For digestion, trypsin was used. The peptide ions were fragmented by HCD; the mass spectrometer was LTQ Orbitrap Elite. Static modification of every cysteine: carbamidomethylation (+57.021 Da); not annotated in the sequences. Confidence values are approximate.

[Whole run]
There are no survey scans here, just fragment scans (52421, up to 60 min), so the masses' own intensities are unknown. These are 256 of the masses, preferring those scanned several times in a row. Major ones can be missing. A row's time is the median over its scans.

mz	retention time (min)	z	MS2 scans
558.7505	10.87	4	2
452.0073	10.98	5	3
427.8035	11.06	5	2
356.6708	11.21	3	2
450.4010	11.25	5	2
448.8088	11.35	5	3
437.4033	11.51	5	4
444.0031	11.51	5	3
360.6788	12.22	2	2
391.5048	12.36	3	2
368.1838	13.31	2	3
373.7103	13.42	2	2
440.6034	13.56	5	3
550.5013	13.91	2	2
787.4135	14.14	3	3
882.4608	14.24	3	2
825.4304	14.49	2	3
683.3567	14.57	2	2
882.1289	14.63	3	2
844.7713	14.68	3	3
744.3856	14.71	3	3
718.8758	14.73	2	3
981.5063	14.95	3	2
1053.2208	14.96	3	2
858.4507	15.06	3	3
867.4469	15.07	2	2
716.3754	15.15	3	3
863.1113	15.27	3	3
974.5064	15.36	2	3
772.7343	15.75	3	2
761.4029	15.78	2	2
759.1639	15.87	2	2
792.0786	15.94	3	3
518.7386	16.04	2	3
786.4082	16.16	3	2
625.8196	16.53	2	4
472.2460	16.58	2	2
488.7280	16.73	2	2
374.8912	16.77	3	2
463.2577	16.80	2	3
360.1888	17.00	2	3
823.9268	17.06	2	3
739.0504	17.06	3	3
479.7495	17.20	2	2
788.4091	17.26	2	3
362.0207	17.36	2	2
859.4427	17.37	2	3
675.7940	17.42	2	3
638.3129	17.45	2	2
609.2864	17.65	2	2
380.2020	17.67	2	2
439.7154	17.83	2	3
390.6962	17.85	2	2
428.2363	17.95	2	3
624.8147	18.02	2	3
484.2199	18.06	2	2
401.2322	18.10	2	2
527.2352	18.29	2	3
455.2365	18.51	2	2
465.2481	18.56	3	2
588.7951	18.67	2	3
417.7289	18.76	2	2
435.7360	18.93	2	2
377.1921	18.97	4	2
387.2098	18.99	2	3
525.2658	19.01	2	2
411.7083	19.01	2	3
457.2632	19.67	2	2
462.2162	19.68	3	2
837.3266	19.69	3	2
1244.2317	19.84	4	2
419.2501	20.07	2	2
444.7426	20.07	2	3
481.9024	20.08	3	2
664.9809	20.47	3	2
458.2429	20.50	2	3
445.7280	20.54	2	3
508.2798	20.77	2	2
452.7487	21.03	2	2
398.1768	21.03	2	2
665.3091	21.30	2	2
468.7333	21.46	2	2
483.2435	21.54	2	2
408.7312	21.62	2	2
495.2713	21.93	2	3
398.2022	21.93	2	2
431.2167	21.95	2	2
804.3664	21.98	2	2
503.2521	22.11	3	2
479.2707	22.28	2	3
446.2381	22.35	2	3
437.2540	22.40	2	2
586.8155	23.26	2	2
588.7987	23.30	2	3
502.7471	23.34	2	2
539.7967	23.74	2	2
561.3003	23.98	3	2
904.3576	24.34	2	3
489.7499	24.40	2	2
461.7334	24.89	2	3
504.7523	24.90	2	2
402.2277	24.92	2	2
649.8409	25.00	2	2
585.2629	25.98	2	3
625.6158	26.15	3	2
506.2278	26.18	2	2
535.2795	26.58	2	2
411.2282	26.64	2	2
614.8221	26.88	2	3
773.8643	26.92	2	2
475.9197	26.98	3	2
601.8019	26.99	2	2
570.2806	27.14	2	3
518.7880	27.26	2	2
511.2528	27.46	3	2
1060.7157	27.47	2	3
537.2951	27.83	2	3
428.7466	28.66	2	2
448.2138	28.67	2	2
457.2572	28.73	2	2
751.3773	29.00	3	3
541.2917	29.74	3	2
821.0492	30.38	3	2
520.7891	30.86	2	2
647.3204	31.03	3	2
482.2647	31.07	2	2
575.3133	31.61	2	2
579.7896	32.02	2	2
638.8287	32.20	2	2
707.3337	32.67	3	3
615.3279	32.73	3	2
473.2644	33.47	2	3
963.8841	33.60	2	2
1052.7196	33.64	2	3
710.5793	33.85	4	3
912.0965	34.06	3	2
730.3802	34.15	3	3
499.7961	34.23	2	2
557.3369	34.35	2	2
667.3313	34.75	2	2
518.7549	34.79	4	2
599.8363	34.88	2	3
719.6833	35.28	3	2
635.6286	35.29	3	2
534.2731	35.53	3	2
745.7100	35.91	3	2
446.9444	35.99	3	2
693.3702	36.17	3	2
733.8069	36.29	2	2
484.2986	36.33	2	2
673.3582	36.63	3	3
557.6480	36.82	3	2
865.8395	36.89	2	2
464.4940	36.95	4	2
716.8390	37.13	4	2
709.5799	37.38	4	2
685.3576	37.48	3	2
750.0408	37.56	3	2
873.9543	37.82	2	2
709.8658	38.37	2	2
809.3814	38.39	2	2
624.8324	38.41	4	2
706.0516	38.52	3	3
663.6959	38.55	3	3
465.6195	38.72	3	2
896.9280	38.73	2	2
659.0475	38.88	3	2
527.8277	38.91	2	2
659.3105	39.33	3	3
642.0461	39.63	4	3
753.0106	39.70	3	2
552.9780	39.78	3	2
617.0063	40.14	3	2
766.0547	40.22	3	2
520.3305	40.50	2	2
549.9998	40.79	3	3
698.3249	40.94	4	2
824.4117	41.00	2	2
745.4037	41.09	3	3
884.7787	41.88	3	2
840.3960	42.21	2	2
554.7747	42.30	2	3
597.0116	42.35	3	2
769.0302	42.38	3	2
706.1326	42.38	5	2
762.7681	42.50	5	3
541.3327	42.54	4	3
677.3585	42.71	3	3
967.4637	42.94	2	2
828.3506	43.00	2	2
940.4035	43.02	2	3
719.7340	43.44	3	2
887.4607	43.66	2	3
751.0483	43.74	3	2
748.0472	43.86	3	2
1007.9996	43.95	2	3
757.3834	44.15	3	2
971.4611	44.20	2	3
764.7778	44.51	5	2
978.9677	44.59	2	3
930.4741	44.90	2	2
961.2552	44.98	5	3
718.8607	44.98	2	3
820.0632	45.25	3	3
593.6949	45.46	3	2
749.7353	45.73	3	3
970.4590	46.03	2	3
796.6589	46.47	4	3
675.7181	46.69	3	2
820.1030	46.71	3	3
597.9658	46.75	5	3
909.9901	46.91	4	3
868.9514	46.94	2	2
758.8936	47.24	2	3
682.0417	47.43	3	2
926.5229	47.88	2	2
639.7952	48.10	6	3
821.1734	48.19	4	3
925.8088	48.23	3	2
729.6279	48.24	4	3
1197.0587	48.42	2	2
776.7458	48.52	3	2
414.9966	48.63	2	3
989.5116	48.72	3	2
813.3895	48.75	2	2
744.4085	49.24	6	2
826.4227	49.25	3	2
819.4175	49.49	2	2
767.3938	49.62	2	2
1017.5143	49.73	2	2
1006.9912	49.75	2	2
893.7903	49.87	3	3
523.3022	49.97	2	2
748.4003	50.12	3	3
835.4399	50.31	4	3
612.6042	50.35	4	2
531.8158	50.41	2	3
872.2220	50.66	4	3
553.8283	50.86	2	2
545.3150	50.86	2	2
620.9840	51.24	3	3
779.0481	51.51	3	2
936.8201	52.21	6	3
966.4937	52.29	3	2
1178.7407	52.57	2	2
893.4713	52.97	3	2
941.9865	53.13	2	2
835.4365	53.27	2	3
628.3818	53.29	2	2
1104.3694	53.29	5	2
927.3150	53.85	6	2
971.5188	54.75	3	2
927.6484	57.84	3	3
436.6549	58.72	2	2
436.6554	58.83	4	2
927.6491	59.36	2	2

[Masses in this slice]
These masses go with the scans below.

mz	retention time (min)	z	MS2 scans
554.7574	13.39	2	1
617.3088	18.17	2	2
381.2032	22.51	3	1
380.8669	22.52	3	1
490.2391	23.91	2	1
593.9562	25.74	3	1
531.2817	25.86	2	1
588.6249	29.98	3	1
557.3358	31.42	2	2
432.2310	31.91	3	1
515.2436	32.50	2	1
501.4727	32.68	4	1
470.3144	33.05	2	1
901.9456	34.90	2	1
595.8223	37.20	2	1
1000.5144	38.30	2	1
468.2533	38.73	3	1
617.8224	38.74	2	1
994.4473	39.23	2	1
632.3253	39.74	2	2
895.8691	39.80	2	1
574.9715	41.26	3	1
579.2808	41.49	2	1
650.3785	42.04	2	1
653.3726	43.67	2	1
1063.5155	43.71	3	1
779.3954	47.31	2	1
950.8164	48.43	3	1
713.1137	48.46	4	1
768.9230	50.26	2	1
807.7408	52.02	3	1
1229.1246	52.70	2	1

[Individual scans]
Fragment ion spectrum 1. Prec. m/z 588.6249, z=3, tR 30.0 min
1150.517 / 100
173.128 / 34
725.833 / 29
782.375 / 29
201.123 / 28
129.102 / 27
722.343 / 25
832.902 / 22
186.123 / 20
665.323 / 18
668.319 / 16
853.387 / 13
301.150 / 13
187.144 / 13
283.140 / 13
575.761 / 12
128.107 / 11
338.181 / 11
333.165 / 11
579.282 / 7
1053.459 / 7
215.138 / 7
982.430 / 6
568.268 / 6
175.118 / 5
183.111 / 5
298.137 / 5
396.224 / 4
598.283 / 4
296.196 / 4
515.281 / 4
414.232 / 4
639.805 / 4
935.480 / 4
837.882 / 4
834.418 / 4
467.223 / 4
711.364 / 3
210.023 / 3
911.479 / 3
Explained peaks: y1 +R 175.118 | y2 +Y 338.181 | y3 +E 467.223 | y4 +T 568.268 | y5 +P 665.323 | y5(2+) 333.165 | y6 +G 722.343 | y7 +M 853.387 | y8 +E 982.430 | y9 +A 1053.459 | y10 +P 1150.517 | y10(2+) 575.761 | y11(2+) +K 639.805 | y12(2+) +G 668.319 | y13(2+) +D 725.833 | y14(2+) +I 782.375 | y15(2+) +T 832.902 | b2 +VT 201.123 | b9 911.479 | b2-H2O 183.111 | b3-H2O 296.196 | a2 173.128 | GK internal 186.123 | TI-CO internal 187.144 | TI internal 215.138 | PAE internal 298.137 | DGK internal 301.150 | IDGK internal 414.232
Peptide: VTIDGKPAEMGPTEYR
Confidence in the match: near certain, 99%

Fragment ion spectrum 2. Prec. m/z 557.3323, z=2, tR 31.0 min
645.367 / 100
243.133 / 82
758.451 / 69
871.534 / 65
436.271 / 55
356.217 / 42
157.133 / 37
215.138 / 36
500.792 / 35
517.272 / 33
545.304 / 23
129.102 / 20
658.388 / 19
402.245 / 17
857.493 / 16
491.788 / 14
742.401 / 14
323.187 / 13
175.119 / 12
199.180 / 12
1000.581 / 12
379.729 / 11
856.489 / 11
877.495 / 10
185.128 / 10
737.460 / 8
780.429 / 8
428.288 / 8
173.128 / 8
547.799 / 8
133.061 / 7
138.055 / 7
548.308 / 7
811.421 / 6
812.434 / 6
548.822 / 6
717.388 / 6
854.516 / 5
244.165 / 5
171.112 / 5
Explained peaks: y1 +R 175.119 | y3 +NI 402.245 | y4 +D 517.272 | y5 +K 645.367 | y5(2+) 323.187 | y6 +I 758.451 | y6(2+) 379.729 | y7 +L 871.534 | y7(2+) 436.271 | y8 +E 1000.581 | y8(2+) 500.792 | b2 +LE 243.133 | b3 +L 356.217 | y7-NH3 854.516 | y8-H2O(2+) 491.788 | a2 215.138 | p-NH3(2+) 548.822
Peptide: LELIKDNIR
Confidence in the match: near certain, 99%

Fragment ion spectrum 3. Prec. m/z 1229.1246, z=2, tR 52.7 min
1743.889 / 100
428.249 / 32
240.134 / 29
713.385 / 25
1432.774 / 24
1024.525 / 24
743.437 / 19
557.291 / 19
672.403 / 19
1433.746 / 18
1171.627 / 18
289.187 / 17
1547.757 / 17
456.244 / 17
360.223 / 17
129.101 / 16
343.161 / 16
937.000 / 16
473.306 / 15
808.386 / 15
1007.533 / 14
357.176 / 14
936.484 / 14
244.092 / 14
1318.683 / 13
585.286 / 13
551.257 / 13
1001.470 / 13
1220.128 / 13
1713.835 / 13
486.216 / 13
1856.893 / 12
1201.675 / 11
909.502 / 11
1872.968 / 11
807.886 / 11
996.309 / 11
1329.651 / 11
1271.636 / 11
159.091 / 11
Explained peaks: y3 +AAK 289.187 | y4 +A 360.223 | y5 +L 473.306 | y7 +AQ 672.403 | y8 +A 743.437 | y12 1171.627 | y13 +F 1318.683 | y15 +DN 1547.757 | y17 +PV 1743.889 | y18(2+) +K 936.484 | b4 343.161 | b5 +I 456.244 | b6 +E 585.286 | b7 +K 713.385 | b9 +PV 909.502 | b10 +D 1024.525 | b15(2+) 807.886 | b16 +V 1713.835 | a2 129.101 | a5 428.249 | a6 557.291 | p-NH3(2+) 1220.128 | GEG internal 244.092 | GEGI internal 357.176 | b15(2+) 13C 808.386
Peptide: VGEGIEKPVDNFAEEVAAQLAAAK with an M+1 precursor
Confidence in the match: likely, 75%
Competing matches: VGEGIEKPVDN(+0.98)FAEEVAAQLAAAK - long shot, 15%
A deamidated peptide is hard to tell from a heavier isotope of the unmodified one.

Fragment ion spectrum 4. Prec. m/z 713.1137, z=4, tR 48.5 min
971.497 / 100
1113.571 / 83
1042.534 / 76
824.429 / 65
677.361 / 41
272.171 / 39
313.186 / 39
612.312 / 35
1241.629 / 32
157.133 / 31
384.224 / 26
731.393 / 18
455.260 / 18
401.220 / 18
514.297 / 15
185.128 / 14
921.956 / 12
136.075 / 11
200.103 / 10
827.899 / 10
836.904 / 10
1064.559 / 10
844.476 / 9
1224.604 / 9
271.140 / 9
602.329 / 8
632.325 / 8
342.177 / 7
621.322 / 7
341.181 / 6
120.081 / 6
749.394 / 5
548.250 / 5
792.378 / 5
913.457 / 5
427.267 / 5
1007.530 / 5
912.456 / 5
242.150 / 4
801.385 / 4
Explained peaks: y5 632.325 | y6 +V 731.393 | y7 +L 844.476 | y8 +Y 1007.530 | y9 +G 1064.559 | b15(2+) 801.385 | b16(2+) +A 836.904 | b18(2+) +IG 921.956 | b15-H2O(2+) 792.378 | b16-H2O(2+) 827.899 | Y immonium 136.075
Peptide: EHASNVGIAQHIQESAIGYLVENELK
Confidence in the match: very likely, 90%

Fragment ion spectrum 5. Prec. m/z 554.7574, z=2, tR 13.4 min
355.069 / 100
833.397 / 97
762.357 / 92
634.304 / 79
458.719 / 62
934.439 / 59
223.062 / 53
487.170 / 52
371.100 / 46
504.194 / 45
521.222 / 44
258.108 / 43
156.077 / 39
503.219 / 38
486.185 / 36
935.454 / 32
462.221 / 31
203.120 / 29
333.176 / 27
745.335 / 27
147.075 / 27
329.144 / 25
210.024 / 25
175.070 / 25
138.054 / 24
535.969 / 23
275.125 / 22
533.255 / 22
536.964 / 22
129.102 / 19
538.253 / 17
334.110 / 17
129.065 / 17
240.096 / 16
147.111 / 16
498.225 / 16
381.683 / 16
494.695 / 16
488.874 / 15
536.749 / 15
Explained peaks: y1 +K 147.111 | y3 +GE 333.176 | y4 +E 462.221 | y5 +A 533.255 | y6 +T 634.304 | y7 +Q 762.357 | y7(2+) 381.683 | y8 +A 833.397 | y9 +T 934.439 | b2 +SS 175.070 | y1-H2O 129.102 | y7-NH3 745.335 | y9-H2O(2+) 458.719 | b3-H2O 258.108 | b4-H2O 329.144 | a2 147.075
Peptide: SSTAQTAEGEK
Confidence in the match: near certain, 99%

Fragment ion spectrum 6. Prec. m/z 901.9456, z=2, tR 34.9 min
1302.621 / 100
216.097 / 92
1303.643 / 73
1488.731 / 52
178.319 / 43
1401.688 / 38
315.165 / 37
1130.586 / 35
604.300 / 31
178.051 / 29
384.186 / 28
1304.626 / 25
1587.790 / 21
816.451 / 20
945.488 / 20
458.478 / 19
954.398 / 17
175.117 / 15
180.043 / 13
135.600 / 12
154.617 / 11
Explained peaks: y1 +R 175.117 | y5 604.300 | y7 +LV 816.451 | y8 +E 945.488 | y10 +NA 1130.586 | y12 +GD 1302.621 | y13 +V 1401.688 | y14 +S 1488.731 | y15 +V 1587.790 | b2 +SQ 216.097 | b3 +V 315.165 | b4-H2O 384.186
Peptide: SQVSVGDNAELVENSVR
Confidence in the match: near certain, 99%

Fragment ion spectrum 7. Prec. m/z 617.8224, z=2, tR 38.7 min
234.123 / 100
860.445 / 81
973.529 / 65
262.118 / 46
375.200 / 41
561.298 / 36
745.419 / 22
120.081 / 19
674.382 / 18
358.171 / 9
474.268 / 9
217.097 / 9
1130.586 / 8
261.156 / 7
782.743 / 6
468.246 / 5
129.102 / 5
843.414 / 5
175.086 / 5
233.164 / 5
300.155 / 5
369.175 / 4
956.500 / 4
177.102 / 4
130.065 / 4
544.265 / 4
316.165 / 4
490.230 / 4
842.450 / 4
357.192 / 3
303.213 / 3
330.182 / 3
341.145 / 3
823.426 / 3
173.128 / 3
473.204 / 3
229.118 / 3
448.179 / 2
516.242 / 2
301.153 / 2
Explained peaks: y2 +NK 261.156 | y4 +VN 474.268 | y5 +S 561.298 | y6 +I 674.382 | y7 +A 745.419 | y9 +ID 973.529 | b2 +NF 262.118 | b3 +I 375.200 | b4 +D 490.230 | b8 860.445 | y1-H2O 129.102 | b3-H2O 357.192 | b4-NH3 473.204 | a2 234.123 | ID internal 229.118 | IDA internal 300.155 | SVN internal 301.153 | F immonium 120.081
Peptide: NFIDAISVNNK
Confidence in the match: near certain, 99%

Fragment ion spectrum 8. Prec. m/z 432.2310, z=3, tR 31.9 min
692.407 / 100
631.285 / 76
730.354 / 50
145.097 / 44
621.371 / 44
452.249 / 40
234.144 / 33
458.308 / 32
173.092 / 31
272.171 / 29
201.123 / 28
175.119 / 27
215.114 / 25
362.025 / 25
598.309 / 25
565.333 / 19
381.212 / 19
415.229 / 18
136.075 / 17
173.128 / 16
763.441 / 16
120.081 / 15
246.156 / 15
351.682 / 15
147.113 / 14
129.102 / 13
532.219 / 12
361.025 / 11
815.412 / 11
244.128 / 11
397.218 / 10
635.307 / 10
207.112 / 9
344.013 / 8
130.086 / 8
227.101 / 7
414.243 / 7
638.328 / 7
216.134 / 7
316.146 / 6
Explained peaks: y1 +K 147.113 | y2 +S 234.144 | y3 +F 381.212 | y4 +A 452.249 | y5 +I 565.333 | y10(2+) 598.309 | b5 631.285 | b5(2+) 316.146 | b6 +V 730.354 | y1-H2O 129.102 | y1-NH3 130.086 | y2-H2O 216.134 | MRED internal 532.219 | F immonium 120.081
Peptide: VMREDVIAFSK
Confidence in the match: near certain, 99%

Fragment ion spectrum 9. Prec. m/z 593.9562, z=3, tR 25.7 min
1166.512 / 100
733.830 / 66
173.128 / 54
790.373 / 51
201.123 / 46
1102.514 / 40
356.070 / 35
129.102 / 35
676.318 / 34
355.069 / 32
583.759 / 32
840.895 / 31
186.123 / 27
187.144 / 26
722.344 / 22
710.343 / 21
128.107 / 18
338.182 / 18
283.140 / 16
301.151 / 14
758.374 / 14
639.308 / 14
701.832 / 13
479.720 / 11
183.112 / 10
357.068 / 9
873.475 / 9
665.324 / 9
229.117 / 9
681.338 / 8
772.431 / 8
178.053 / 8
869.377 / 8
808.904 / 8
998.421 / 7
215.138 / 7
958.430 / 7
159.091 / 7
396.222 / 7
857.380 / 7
Relative to scan 1, this peptide measures about 15.99 Da heavier. The peaks in common include scan 1's b2, y2, y5 and y6. Moved by the same mass, divided by the ion's charge: scan 1's y7 to 869.377, y8 to 998.421, y10 to 1166.512, y10(2+) to 583.759, y12(2+) to 676.318.
Explained peaks: y2 +YR 338.182 | y5 +PTE 665.324 | y6 +G 722.344 | y7 +M(+15.99) 869.377 | y8 +E 998.421 | y10 +PA 1166.512 | y10(2+) 583.759 | y12(2+) +GK 676.318 | y13(2+) +D 733.830 | y14(2+) +I 790.373 | y15(2+) +T 840.895 | b2 +VT 201.123 | y10-CH4SO 1102.514 | y13-CH4SO(2+) 701.832 | y14-CH4SO(2+) 758.374 | b2-H2O 183.112 | a2 173.128 | GK internal 186.123 | TI-CO internal 187.144 | TI internal 215.138 | DGK internal 301.151
Peptide: VTIDGKPAEM(+15.99)GPTEYR
Confidence in the match: near certain, 99%
Probable co-eluting peptide: LDTM(+15.99)ASDVYR (2+), giving b2 229.117 | y5 639.308 | y6 710.343 | y7 857.380 | y8 958.430

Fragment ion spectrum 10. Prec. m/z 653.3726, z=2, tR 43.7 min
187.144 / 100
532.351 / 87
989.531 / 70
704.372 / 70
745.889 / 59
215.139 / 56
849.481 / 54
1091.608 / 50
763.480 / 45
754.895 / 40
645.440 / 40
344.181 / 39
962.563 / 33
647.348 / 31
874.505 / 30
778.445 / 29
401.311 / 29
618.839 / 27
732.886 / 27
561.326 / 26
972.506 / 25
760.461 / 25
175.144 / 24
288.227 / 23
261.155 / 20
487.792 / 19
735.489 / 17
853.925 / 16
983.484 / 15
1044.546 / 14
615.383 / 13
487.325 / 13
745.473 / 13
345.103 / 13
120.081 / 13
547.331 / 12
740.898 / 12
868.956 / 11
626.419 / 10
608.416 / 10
Explained peaks: y2 +NK 261.155 | y4 +LI 487.325 | y5 +Q 615.383 | y6 +Y 778.445 | y7 +A 849.481 | y8 +I 962.563 | y9 +E 1091.608 | b2 +TL 215.139 | b3 +E 344.181 | a2 187.144
Peptide: TLEIAYQLINK
Confidence in the match: near certain, 99%

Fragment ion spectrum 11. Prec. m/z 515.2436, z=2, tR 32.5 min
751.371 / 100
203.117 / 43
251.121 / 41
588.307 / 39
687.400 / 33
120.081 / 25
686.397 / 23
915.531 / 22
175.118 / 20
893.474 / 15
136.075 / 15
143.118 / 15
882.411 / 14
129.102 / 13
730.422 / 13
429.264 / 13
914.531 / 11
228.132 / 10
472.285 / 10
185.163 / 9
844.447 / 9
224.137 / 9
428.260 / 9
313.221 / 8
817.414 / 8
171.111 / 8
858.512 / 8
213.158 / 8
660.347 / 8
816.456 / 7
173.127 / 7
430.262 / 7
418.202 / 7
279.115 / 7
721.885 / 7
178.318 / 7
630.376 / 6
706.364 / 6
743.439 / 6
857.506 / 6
Explained peaks: y1 +R 175.118 | y3 +NE 418.202 | y5 +GI 588.307 | y6 +Y 751.371 | y7 +M 882.411 | b2 +FM 279.115 | a2 251.121 | GI-CO internal 143.118 | GI internal 171.111 | IN internal 228.132 | F immonium 120.081 | Y immonium 136.075
Peptide: FMYGINER
Confidence in the match: near certain, 99%

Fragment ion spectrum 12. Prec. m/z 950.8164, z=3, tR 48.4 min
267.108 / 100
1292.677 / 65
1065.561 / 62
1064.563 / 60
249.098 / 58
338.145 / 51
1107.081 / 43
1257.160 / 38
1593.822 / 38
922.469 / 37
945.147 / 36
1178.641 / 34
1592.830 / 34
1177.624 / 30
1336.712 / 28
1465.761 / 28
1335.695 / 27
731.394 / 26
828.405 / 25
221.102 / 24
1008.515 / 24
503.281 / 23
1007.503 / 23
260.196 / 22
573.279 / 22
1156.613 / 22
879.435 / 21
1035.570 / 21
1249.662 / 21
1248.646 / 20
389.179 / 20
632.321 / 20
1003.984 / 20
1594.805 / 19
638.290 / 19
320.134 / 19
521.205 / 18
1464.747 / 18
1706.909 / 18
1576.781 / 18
Explained peaks: nothing assigned
Peptide: no reliable match

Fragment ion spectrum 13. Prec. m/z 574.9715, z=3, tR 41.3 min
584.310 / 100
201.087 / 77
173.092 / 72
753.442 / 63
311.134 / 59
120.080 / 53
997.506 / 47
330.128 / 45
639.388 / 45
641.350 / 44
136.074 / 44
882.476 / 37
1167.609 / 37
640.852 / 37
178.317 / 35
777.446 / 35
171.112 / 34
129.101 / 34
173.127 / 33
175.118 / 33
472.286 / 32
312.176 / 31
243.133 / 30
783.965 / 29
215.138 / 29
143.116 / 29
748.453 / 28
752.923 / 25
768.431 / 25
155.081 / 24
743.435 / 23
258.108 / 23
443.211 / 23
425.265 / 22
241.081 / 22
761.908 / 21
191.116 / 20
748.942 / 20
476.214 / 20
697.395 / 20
Explained peaks: y1 +R 175.118 | y2 +H 312.176 | y3 +L 425.265 | y5 +TI 639.388 | y6 +E 768.431 | y7 +N 882.476 | y8 +D 997.506 | y10 +GL 1167.609 | y10(2+) 584.310 | y11(2+) +L 640.852 | y12(2+) +L 697.395 | y13(2+) +E 761.908 | b2 +AE 201.087 | b3 +E 330.128 | b4 +L 443.211 | y13-H2O(2+) 752.923 | a2 173.092 | LG-CO internal 143.116 | LG internal 171.112 | TI internal 215.138 | EL internal 243.133 | y11(2+) 13C 641.350
Peptide: AEELLGLDNETILHR
Confidence in the match: near certain, 99%

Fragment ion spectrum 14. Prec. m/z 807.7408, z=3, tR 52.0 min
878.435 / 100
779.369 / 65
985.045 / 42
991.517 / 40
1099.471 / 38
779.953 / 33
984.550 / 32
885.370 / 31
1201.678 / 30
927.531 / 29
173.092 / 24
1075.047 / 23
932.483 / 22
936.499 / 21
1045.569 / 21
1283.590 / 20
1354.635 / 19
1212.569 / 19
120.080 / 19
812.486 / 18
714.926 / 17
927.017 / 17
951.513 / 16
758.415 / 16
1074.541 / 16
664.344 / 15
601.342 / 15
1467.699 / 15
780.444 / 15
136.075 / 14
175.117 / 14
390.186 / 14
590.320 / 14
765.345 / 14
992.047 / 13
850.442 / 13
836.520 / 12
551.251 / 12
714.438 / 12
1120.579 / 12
Explained peaks: y1 +R 175.117 | y8 885.370 | y10 +DV 1099.471 | y11 +I 1212.569 | y12 +A 1283.590 | y13 +A 1354.635 | y14 +L 1467.699 | y21(2+) 1074.541 | b2 +TA 173.092 | b10-H2O 936.499 | y21(2+) 13C 1075.047
Peptide: TATPWAGGVILAAIDVGNTDGEHR
Confidence in the match: very likely, 90%

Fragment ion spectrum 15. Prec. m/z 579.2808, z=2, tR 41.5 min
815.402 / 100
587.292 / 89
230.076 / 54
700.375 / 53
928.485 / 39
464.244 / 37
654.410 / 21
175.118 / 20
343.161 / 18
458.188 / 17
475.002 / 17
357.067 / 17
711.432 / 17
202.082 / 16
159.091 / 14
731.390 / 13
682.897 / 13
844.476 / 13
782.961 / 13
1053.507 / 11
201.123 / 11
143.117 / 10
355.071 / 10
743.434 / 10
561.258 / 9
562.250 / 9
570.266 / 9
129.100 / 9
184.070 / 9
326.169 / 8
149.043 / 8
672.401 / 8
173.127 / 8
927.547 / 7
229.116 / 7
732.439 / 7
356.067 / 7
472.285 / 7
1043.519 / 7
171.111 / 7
Explained peaks: y1 +R 175.118 | y4 +PWE 587.292 | y5 +L 700.375 | y6 +D 815.402 | y7 +I 928.485 | y8 +D 1043.519 | b2 +ND 230.076 | b3 +I 343.161 | b4 +D 458.188 | a2 202.082 | DI-CO internal 201.123 | DI internal 229.116 | DLP internal 326.169 | W immonium 159.091
Peptide: NDIDLPWER
Confidence in the match: near certain, 99%

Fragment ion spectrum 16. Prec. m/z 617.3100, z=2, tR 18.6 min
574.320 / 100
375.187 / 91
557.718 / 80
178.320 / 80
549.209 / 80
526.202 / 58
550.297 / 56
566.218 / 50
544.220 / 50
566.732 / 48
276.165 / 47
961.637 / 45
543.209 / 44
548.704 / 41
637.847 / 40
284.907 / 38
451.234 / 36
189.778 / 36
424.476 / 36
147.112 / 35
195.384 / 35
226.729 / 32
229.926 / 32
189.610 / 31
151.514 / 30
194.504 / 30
Explained peaks: nothing assigned
Peptide: no peptide assigned

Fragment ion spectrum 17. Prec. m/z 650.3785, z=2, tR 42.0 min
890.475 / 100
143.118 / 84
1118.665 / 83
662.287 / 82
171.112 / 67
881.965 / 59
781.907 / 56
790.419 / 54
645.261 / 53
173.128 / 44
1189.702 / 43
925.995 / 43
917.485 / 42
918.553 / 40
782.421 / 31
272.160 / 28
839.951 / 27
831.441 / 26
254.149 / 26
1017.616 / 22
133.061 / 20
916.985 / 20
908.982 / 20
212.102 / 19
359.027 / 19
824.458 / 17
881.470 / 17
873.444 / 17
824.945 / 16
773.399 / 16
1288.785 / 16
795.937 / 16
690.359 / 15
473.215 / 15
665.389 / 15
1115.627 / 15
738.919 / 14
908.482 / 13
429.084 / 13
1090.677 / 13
Explained peaks: y11 1115.627
Peptide: IATGADAILIDVK
Confidence in the match: toss-up, 60%

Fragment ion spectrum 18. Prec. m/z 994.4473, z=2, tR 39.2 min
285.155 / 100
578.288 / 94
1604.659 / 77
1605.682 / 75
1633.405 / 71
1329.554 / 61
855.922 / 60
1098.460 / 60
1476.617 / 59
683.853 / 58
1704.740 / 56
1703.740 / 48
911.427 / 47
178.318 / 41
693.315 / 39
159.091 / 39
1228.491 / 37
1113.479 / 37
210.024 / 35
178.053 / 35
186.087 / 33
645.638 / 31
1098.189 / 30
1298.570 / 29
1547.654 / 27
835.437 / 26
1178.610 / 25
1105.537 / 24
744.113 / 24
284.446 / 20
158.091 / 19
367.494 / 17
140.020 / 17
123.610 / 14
Explained peaks: y6 578.288 | y7 +N(+0.98) 693.315 | y9 +FA 911.427 | y11 +SD 1113.479 | y12 +D 1228.491 | y13 +T 1329.554 | y14 +F 1476.617 | y15 +A 1547.654 | y17 +VG 1703.740 | b2 +NA 186.087 | b3 +V 285.155 | a2 158.091 | y17 13C 1704.740
Peptide: NAVVGAFTDSDFAN(+0.98)GTTGSR
Confidence in the match: near certain, 99%

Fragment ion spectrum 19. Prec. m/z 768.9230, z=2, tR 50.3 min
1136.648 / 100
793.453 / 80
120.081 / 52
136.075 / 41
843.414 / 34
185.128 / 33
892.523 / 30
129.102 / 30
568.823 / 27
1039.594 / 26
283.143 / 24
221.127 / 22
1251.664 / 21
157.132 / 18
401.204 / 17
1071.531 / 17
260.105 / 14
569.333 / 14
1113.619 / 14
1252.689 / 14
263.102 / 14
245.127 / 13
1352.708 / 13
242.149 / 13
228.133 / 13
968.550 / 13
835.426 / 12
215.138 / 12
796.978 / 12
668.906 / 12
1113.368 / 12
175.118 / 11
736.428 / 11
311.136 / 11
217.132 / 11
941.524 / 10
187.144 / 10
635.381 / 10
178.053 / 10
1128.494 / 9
Explained peaks: y1 +R 175.118 | y5 635.381 | y6 +T 736.428 | y7 +G 793.453 | y8 +V 892.523 | y9 +F 1039.594 | y10 +P 1136.648 | y10(2+) 568.823 | y11 +D 1251.664 | y12 +T 1352.708 | b2 +IA 185.128 | b4 +TD 401.204 | a2 157.132 | TL-CO internal 187.144 | TL internal 215.138 | PF-CO internal 217.132 | PF internal 245.127 | F immonium 120.081
Peptide: IATDPFVGTLTFVR
Confidence in the match: near certain, 99%

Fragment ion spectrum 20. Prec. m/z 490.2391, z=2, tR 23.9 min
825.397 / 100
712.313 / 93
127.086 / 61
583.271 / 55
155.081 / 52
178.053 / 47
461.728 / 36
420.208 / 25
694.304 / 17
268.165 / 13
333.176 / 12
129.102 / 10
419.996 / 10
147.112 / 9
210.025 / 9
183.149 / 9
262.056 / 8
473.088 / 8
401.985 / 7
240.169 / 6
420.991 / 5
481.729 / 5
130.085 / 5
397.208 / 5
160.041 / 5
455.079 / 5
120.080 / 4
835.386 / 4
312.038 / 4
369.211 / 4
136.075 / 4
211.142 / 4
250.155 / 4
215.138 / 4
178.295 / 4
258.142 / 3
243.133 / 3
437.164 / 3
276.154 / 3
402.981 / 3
Explained peaks: y1 +K 147.112 | y2 +E 276.154 | y3 +G 333.176 | y4 +S 420.208 | y5 +Y 583.271 | y6 +E 712.313 | y7 +L 825.397 | y8(2+) +P 461.728 | b2 +GP 155.081 | b3 +L 268.165 | b4 +E 397.208 | y1-H2O 129.102 | y1-NH3 130.085 | y2-H2O 258.142 | y6-H2O 694.304 | b3-H2O 250.155 | a2 127.086 | a3 240.169 | a4 369.211 | p-NH3(2+) 481.729 | PL-CO internal 183.149 | PL internal 211.142 | LE-CO internal 215.138 | LE internal 243.133 | EYSG internal 437.164 | Y immonium 136.075
Peptide: GPLEYSGEK
Confidence in the match: near certain, 99%

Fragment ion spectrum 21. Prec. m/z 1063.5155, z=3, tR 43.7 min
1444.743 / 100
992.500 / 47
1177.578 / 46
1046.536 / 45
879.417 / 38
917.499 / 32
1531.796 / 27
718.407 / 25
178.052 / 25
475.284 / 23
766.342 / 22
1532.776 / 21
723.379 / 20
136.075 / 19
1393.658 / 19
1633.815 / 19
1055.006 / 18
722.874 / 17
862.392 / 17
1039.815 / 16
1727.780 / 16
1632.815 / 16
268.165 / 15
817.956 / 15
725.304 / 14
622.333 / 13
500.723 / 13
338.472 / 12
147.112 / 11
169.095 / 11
Explained peaks: y1 +K 147.112 | y4 +LTN 475.284 | y7 +GSV 718.407 | y9 +AQ 917.499 | y10 +E 1046.536 | y11 +M 1177.578 | y14 +PAV 1444.743 | y14(2+) 722.874 | y15 +S 1531.796 | y16 +T 1632.815 | b6 766.342 | b7 +L 879.417 | b8 +I 992.500 | b12 1393.658 | b7-NH3 862.392 | b15-NH3 1727.780 | PA internal 169.095 | PAV internal 268.165 | Y immonium 136.075 | y14(2+) 13C 723.379 | y16 13C 1633.815
Peptide: QEEHIELIASENYTSPAVMEAQGSVLTNK
Confidence in the match: very likely, 90%

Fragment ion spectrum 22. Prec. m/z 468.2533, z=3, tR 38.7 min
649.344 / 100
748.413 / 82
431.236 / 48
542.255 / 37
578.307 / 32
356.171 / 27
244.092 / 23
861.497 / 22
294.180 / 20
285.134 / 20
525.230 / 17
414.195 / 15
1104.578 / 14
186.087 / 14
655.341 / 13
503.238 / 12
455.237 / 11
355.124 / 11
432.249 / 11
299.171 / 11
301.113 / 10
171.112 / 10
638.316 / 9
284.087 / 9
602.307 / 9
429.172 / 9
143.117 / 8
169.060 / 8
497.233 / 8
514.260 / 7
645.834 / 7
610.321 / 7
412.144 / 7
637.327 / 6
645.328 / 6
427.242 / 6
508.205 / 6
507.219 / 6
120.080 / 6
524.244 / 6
Explained peaks: y2 +FK 294.180 | y3 +H 431.236 | y4 +F 578.307 | y5 +A 649.344 | y6 +V 748.413 | y7 +I 861.497 | y9 +DQ 1104.578 | y11(2+) +GQ 645.328 | b2 +LG 171.112 | b3 +Q 299.171 | b4 +D 414.195 | b5 +Q 542.255 | b6 +I 655.341 | b5-H2O 524.244 | b5-NH3 525.230 | b6-H2O 637.327 | b6-NH3 638.316 | a2 143.117 | a5 514.260 | GQ internal 186.087 | QD internal 244.092 | FH internal 285.134 | GQD internal 301.113 | AFH internal 356.171 | GQDQ internal 429.172 | VAFH internal 455.237 | AFHF internal 503.238 | F immonium 120.080 | y11(2+) 13C 645.834
Peptide: LGQDQIVAFHFK
Confidence in the match: near certain, 99%

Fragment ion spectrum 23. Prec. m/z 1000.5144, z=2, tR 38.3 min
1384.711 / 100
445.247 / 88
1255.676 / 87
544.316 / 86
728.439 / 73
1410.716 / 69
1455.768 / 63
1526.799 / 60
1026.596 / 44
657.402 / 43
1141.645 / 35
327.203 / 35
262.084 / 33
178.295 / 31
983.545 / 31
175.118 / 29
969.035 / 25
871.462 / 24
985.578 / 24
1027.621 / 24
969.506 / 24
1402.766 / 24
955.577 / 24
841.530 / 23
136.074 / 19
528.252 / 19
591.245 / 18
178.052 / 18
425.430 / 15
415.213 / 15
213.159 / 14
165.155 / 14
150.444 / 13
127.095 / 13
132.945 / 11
Explained peaks: y1 +R 175.118 | y4 +GNV 445.247 | y5 +V 544.316 | y6 +I 657.402 | y7 +A 728.439 | y8 +I 841.530 | y9 +N 955.577 | y10 +A 1026.596 | y11 +D 1141.645 | y12 +N 1255.676 | y13 +E 1384.711 | y14 +A 1455.768 | y15 +A 1526.799 | b2 +VL 213.159 | b3 +N 327.203 | b5-NH3 528.252 | NM(+15.99) internal 262.084
Peptide: VLNM(+15.99)AAENDANIAIVGNVR
Confidence in the match: near certain, 99%

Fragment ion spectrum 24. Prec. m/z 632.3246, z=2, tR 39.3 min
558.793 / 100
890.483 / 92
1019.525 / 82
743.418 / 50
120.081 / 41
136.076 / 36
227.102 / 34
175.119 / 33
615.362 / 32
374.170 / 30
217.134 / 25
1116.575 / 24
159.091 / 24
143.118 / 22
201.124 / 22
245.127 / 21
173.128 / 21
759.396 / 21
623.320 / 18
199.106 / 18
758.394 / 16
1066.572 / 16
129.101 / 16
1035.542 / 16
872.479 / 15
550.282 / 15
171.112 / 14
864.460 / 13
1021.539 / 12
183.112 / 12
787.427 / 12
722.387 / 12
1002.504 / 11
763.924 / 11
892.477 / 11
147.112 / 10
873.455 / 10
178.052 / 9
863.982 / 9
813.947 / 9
Explained peaks: y1 +R 175.119 | y5 615.362 | y6 +Q 743.418 | y7 +F 890.483 | y8 +E 1019.525 | y9 +P 1116.575 | y9(2+) 558.793 | b2 +FP 245.127 | b3 +E 374.170 | y7-NH3 873.455 | y8-NH3 1002.504 | y9-NH3(2+) 550.282 | a2 217.134 | p-H2O(2+) 623.320 | PE-CO internal 199.106 | PE internal 227.102 | F immonium 120.081
Peptide: FPEFQNNLVR
Confidence in the match: near certain, 99%

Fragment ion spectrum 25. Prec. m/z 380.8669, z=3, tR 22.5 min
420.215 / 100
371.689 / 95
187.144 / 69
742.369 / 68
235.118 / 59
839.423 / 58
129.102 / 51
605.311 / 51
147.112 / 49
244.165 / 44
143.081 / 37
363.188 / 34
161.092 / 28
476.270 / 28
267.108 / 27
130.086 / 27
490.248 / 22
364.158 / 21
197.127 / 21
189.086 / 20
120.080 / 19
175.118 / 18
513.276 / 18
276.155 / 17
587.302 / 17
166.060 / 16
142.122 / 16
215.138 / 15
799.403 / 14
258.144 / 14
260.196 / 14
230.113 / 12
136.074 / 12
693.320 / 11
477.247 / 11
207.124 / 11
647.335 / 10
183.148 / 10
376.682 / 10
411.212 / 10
Explained peaks: y1 +K 147.112 | y2 +E 276.155 | y3 +S 363.188 | y4 +I 476.270 | y5 +E 605.311 | y6 +H 742.369 | y6(2+) 371.689 | y7 +P 839.423 | y7(2+) 420.215 | b2 +ST 189.086 | y1-H2O 129.102 | y1-NH3 130.086 | y2-H2O 258.144 | y5-H2O 587.302 | y7-H2O(2+) 411.212 | a2 161.092 | TI-CO internal 187.144 | TI-H2O internal 197.127 | PH-CO internal 207.124 | TI internal 215.138 | PH internal 235.118 | HE internal 267.108 | PHE internal 364.158 | IPHE internal 477.247 | PHEISE internal 693.320
Peptide: STIPHEISEK
Confidence in the match: near certain, 99%

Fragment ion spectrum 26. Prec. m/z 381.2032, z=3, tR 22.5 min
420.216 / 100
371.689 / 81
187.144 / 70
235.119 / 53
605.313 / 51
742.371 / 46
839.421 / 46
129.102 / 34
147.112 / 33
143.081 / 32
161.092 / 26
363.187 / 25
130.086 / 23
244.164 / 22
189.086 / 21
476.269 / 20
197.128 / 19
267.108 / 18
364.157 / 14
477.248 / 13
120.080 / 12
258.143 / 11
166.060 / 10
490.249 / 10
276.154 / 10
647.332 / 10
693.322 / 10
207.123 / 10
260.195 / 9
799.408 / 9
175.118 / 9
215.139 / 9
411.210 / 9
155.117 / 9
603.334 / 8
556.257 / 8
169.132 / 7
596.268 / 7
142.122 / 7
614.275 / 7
Explained peaks: y1 +K 147.112 | y2 +E 276.154 | y3 +S 363.187 | y4 +I 476.269 | y5 +E 605.313 | y6 +H 742.371 | y6(2+) 371.689 | y7 +P 839.421 | y7(2+) 420.216 | b2 +ST 189.086 | y1-H2O 129.102 | y1-NH3 130.086 | y2-H2O 258.143 | y7-H2O(2+) 411.210 | a2 161.092 | TI-CO internal 187.144 | TI-H2O internal 197.128 | PH-CO internal 207.123 | TI internal 215.139 | PH internal 235.119 | HE internal 267.108 | IPHE internal 477.248 | PHEISE internal 693.322
Peptide: STIPHEISEK with an M+1 precursor
Confidence in the match: near certain, 99%

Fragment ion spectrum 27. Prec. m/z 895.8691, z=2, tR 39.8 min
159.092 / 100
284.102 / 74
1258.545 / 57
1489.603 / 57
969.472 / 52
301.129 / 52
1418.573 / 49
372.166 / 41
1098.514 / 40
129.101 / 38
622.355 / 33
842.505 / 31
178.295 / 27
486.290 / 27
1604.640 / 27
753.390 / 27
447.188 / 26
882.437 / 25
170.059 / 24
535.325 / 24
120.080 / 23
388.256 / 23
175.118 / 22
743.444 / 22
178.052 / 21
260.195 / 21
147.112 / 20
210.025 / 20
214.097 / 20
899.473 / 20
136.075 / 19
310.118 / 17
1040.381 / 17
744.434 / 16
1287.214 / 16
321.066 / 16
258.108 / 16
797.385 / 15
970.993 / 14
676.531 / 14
Explained peaks: y1 +K 147.112 | y2 +L 260.195 | y3 +Q 388.256 | y4 +F 535.325 | y5 +S 622.355 | y6 +M 753.390 | y7 +E 882.437 | y8 +S 969.472 | y9 +E 1098.514 | y10 +C 1258.545 | y11 +C 1418.573 | y12 +A 1489.603 | b2 +WN 301.129 | b3 +A 372.166 | y1-H2O 129.101 | b2-NH3 284.102 | CC internal 321.066 | F immonium 120.080 | W immonium 159.092
Peptide: WNACCESEMSFQLK with an M+1 precursor
Confidence in the match: near certain, 99%

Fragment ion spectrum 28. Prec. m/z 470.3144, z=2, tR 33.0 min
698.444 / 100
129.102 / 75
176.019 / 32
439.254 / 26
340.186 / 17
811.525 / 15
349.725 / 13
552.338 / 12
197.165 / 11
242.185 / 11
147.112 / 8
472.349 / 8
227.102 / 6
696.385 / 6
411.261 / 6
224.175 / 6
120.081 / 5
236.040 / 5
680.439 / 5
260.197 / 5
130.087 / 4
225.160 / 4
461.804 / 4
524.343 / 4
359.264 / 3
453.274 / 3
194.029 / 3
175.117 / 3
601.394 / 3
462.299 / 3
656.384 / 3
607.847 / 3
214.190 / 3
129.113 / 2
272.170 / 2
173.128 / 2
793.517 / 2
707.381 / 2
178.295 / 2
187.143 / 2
Explained peaks: y1 +K 147.112 | y2 +I 260.197 | y3 +V 359.264 | y4 +L 472.349 | y5 +E 601.394 | y6 +P 698.444 | y6(2+) 349.725 | y7 +L 811.525 | b2 +KL 242.185 | b6 680.439 | b7 +I 793.517 | y1-H2O 129.102 | y1-NH3 130.087 | b2-H2O 224.175 | b2-NH3 225.160 | a2 214.190 | p-NH3(2+) 461.804 | PE internal 227.102 | LPE internal 340.186 | PELV internal 439.254 | LPEL internal 453.274 | PELVI internal 552.338
Peptide: KLPELVIK
Confidence in the match: near certain, 99%

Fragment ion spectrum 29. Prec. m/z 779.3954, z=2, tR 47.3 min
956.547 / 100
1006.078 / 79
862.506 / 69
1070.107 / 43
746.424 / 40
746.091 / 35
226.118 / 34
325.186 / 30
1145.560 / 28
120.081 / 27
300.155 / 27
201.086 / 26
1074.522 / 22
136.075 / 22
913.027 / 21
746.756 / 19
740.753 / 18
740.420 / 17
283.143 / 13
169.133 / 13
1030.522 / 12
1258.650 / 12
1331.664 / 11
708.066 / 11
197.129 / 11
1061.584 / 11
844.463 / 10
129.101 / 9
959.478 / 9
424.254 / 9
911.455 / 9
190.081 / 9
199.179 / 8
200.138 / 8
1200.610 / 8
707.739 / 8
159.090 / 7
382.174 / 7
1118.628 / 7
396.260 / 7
Explained peaks: y7 911.455 | y8 +Y 1074.522 | y9 +A 1145.560 | y10 +I 1258.650 | b2 +AE 201.086 | b3 +V 300.155 | y1-H2O 129.101 | F immonium 120.081 | Y immonium 136.075
Peptide: AEVIAYNDFIQFK
Confidence in the match: very likely, 90%

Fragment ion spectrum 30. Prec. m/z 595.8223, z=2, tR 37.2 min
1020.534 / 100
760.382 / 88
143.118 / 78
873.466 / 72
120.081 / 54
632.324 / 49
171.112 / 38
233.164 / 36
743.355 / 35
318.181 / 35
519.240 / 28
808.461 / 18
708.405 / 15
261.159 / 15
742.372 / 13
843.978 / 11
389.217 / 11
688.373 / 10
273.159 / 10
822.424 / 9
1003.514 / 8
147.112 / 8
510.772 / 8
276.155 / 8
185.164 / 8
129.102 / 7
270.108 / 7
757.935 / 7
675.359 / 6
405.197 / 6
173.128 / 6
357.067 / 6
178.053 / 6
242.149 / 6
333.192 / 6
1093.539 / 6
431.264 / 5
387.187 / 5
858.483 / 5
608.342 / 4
Explained peaks: y1 +K 147.112 | y2 +E 276.155 | y3 +E 405.197 | y4 +N 519.240 | y5 +L 632.324 | y6 +Q 760.382 | y7 +L 873.466 | y8 +F 1020.534 | y8(2+) 510.772 | b2 +AV 171.112 | b3 +F 318.181 | b4 +L 431.264 | y1-H2O 129.102 | y3-H2O 387.187 | y6-H2O 742.372 | y6-NH3 743.355 | y8-NH3 1003.514 | a2 143.118 | FL-CO internal 233.164 | LQ internal 242.149 | FL internal 261.159 | FLQ internal 389.217 | F immonium 120.081
Peptide: AVFLQLNEEK
Confidence in the match: near certain, 99%

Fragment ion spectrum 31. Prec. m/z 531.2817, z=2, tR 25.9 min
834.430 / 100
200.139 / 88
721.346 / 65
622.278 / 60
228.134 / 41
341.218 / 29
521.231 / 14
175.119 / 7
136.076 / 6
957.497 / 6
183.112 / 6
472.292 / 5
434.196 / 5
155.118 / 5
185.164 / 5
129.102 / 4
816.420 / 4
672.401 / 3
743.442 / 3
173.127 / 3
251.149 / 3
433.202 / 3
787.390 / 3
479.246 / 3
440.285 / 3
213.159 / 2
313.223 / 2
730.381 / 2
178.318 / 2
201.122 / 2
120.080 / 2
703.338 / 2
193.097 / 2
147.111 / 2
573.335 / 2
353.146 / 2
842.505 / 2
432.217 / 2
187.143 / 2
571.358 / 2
Explained peaks: y1 +R 175.119 | y4 +GSD 434.196 | y5 +S 521.231 | y6 +T 622.278 | y7 +V 721.346 | y8 +L 834.430 | b2 +NI 228.134 | b3 +L 341.218 | b4 +V 440.285 | y7-H2O 703.338 | y8-H2O 816.420 | a2 200.139 | a3 313.223 | VT-CO internal 173.127 | VT-H2O internal 183.112 | LV-CO internal 185.164 | VT internal 201.122 | LV internal 213.159
Peptide: NILVTSGSDR
Confidence in the match: near certain, 99%

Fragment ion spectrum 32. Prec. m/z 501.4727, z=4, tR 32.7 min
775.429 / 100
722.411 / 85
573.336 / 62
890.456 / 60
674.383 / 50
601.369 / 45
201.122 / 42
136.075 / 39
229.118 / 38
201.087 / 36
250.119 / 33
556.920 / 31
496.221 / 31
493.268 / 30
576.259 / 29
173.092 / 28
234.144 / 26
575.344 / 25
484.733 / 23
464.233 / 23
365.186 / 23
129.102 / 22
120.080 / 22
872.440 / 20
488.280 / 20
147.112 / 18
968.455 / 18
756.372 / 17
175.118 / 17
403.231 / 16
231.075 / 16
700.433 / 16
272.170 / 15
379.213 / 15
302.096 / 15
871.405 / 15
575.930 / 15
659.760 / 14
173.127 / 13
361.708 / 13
Explained peaks: y1 +K 147.112 | y2 +S 234.144 | y3 +M 365.186 | y4 +M 496.221 | y6 +FI 756.372 | y7 +D 871.405 | y8 +P 968.455 | y8(2+) 484.733 | y14(3+) 556.920 | y15(3+) +G 575.930 | y1-H2O 129.102 | a2 250.119 | F immonium 120.080 | Y immonium 136.075 | y15(3+) 13C 576.259
Peptide: NYGPEAHEHPDFIMMSK
Confidence in the match: near certain, 99%

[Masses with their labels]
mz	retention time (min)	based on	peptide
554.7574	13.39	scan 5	SSTAQTAEGEK
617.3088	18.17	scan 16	unlabelled
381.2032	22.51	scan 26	STIPHEISEK with an M+1 precursor
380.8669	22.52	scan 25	STIPHEISEK
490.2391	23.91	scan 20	GPLEYSGEK
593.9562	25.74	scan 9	VTIDGKPAEM(+15.99)GPTEYR
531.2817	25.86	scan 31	NILVTSGSDR
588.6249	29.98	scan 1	VTIDGKPAEMGPTEYR
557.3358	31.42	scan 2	LELIKDNIR
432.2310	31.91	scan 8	VMREDVIAFSK
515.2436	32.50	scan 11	FMYGINER
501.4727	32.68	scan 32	NYGPEAHEHPDFIMMSK
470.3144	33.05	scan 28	KLPELVIK
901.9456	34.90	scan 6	SQVSVGDNAELVENSVR
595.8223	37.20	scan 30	AVFLQLNEEK
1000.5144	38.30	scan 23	VLNM(+15.99)AAENDANIAIVGNVR
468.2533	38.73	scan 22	LGQDQIVAFHFK
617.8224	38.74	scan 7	NFIDAISVNNK
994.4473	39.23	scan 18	NAVVGAFTDSDFAN(+0.98)GTTGSR
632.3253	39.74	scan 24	FPEFQNNLVR
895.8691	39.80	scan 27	WNACCESEMSFQLK with an M+1 precursor
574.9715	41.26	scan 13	AEELLGLDNETILHR
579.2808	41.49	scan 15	NDIDLPWER
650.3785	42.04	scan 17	IATGADAILIDVK (uncertain)
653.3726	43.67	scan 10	TLEIAYQLINK
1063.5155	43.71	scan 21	QEEHIELIASENYTSPAVMEAQGSVLTNK
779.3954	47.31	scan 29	AEVIAYNDFIQFK
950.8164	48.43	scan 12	unlabelled
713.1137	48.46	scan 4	EHASNVGIAQHIQESAIGYLVENELK
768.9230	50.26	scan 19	IATDPFVGTLTFVR
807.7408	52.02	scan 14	TATPWAGGVILAAIDVGNTDGEHR
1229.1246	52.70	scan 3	VGEGIEKPVDNFAEEVAAQLAAAK with an M+1 precursor (uncertain)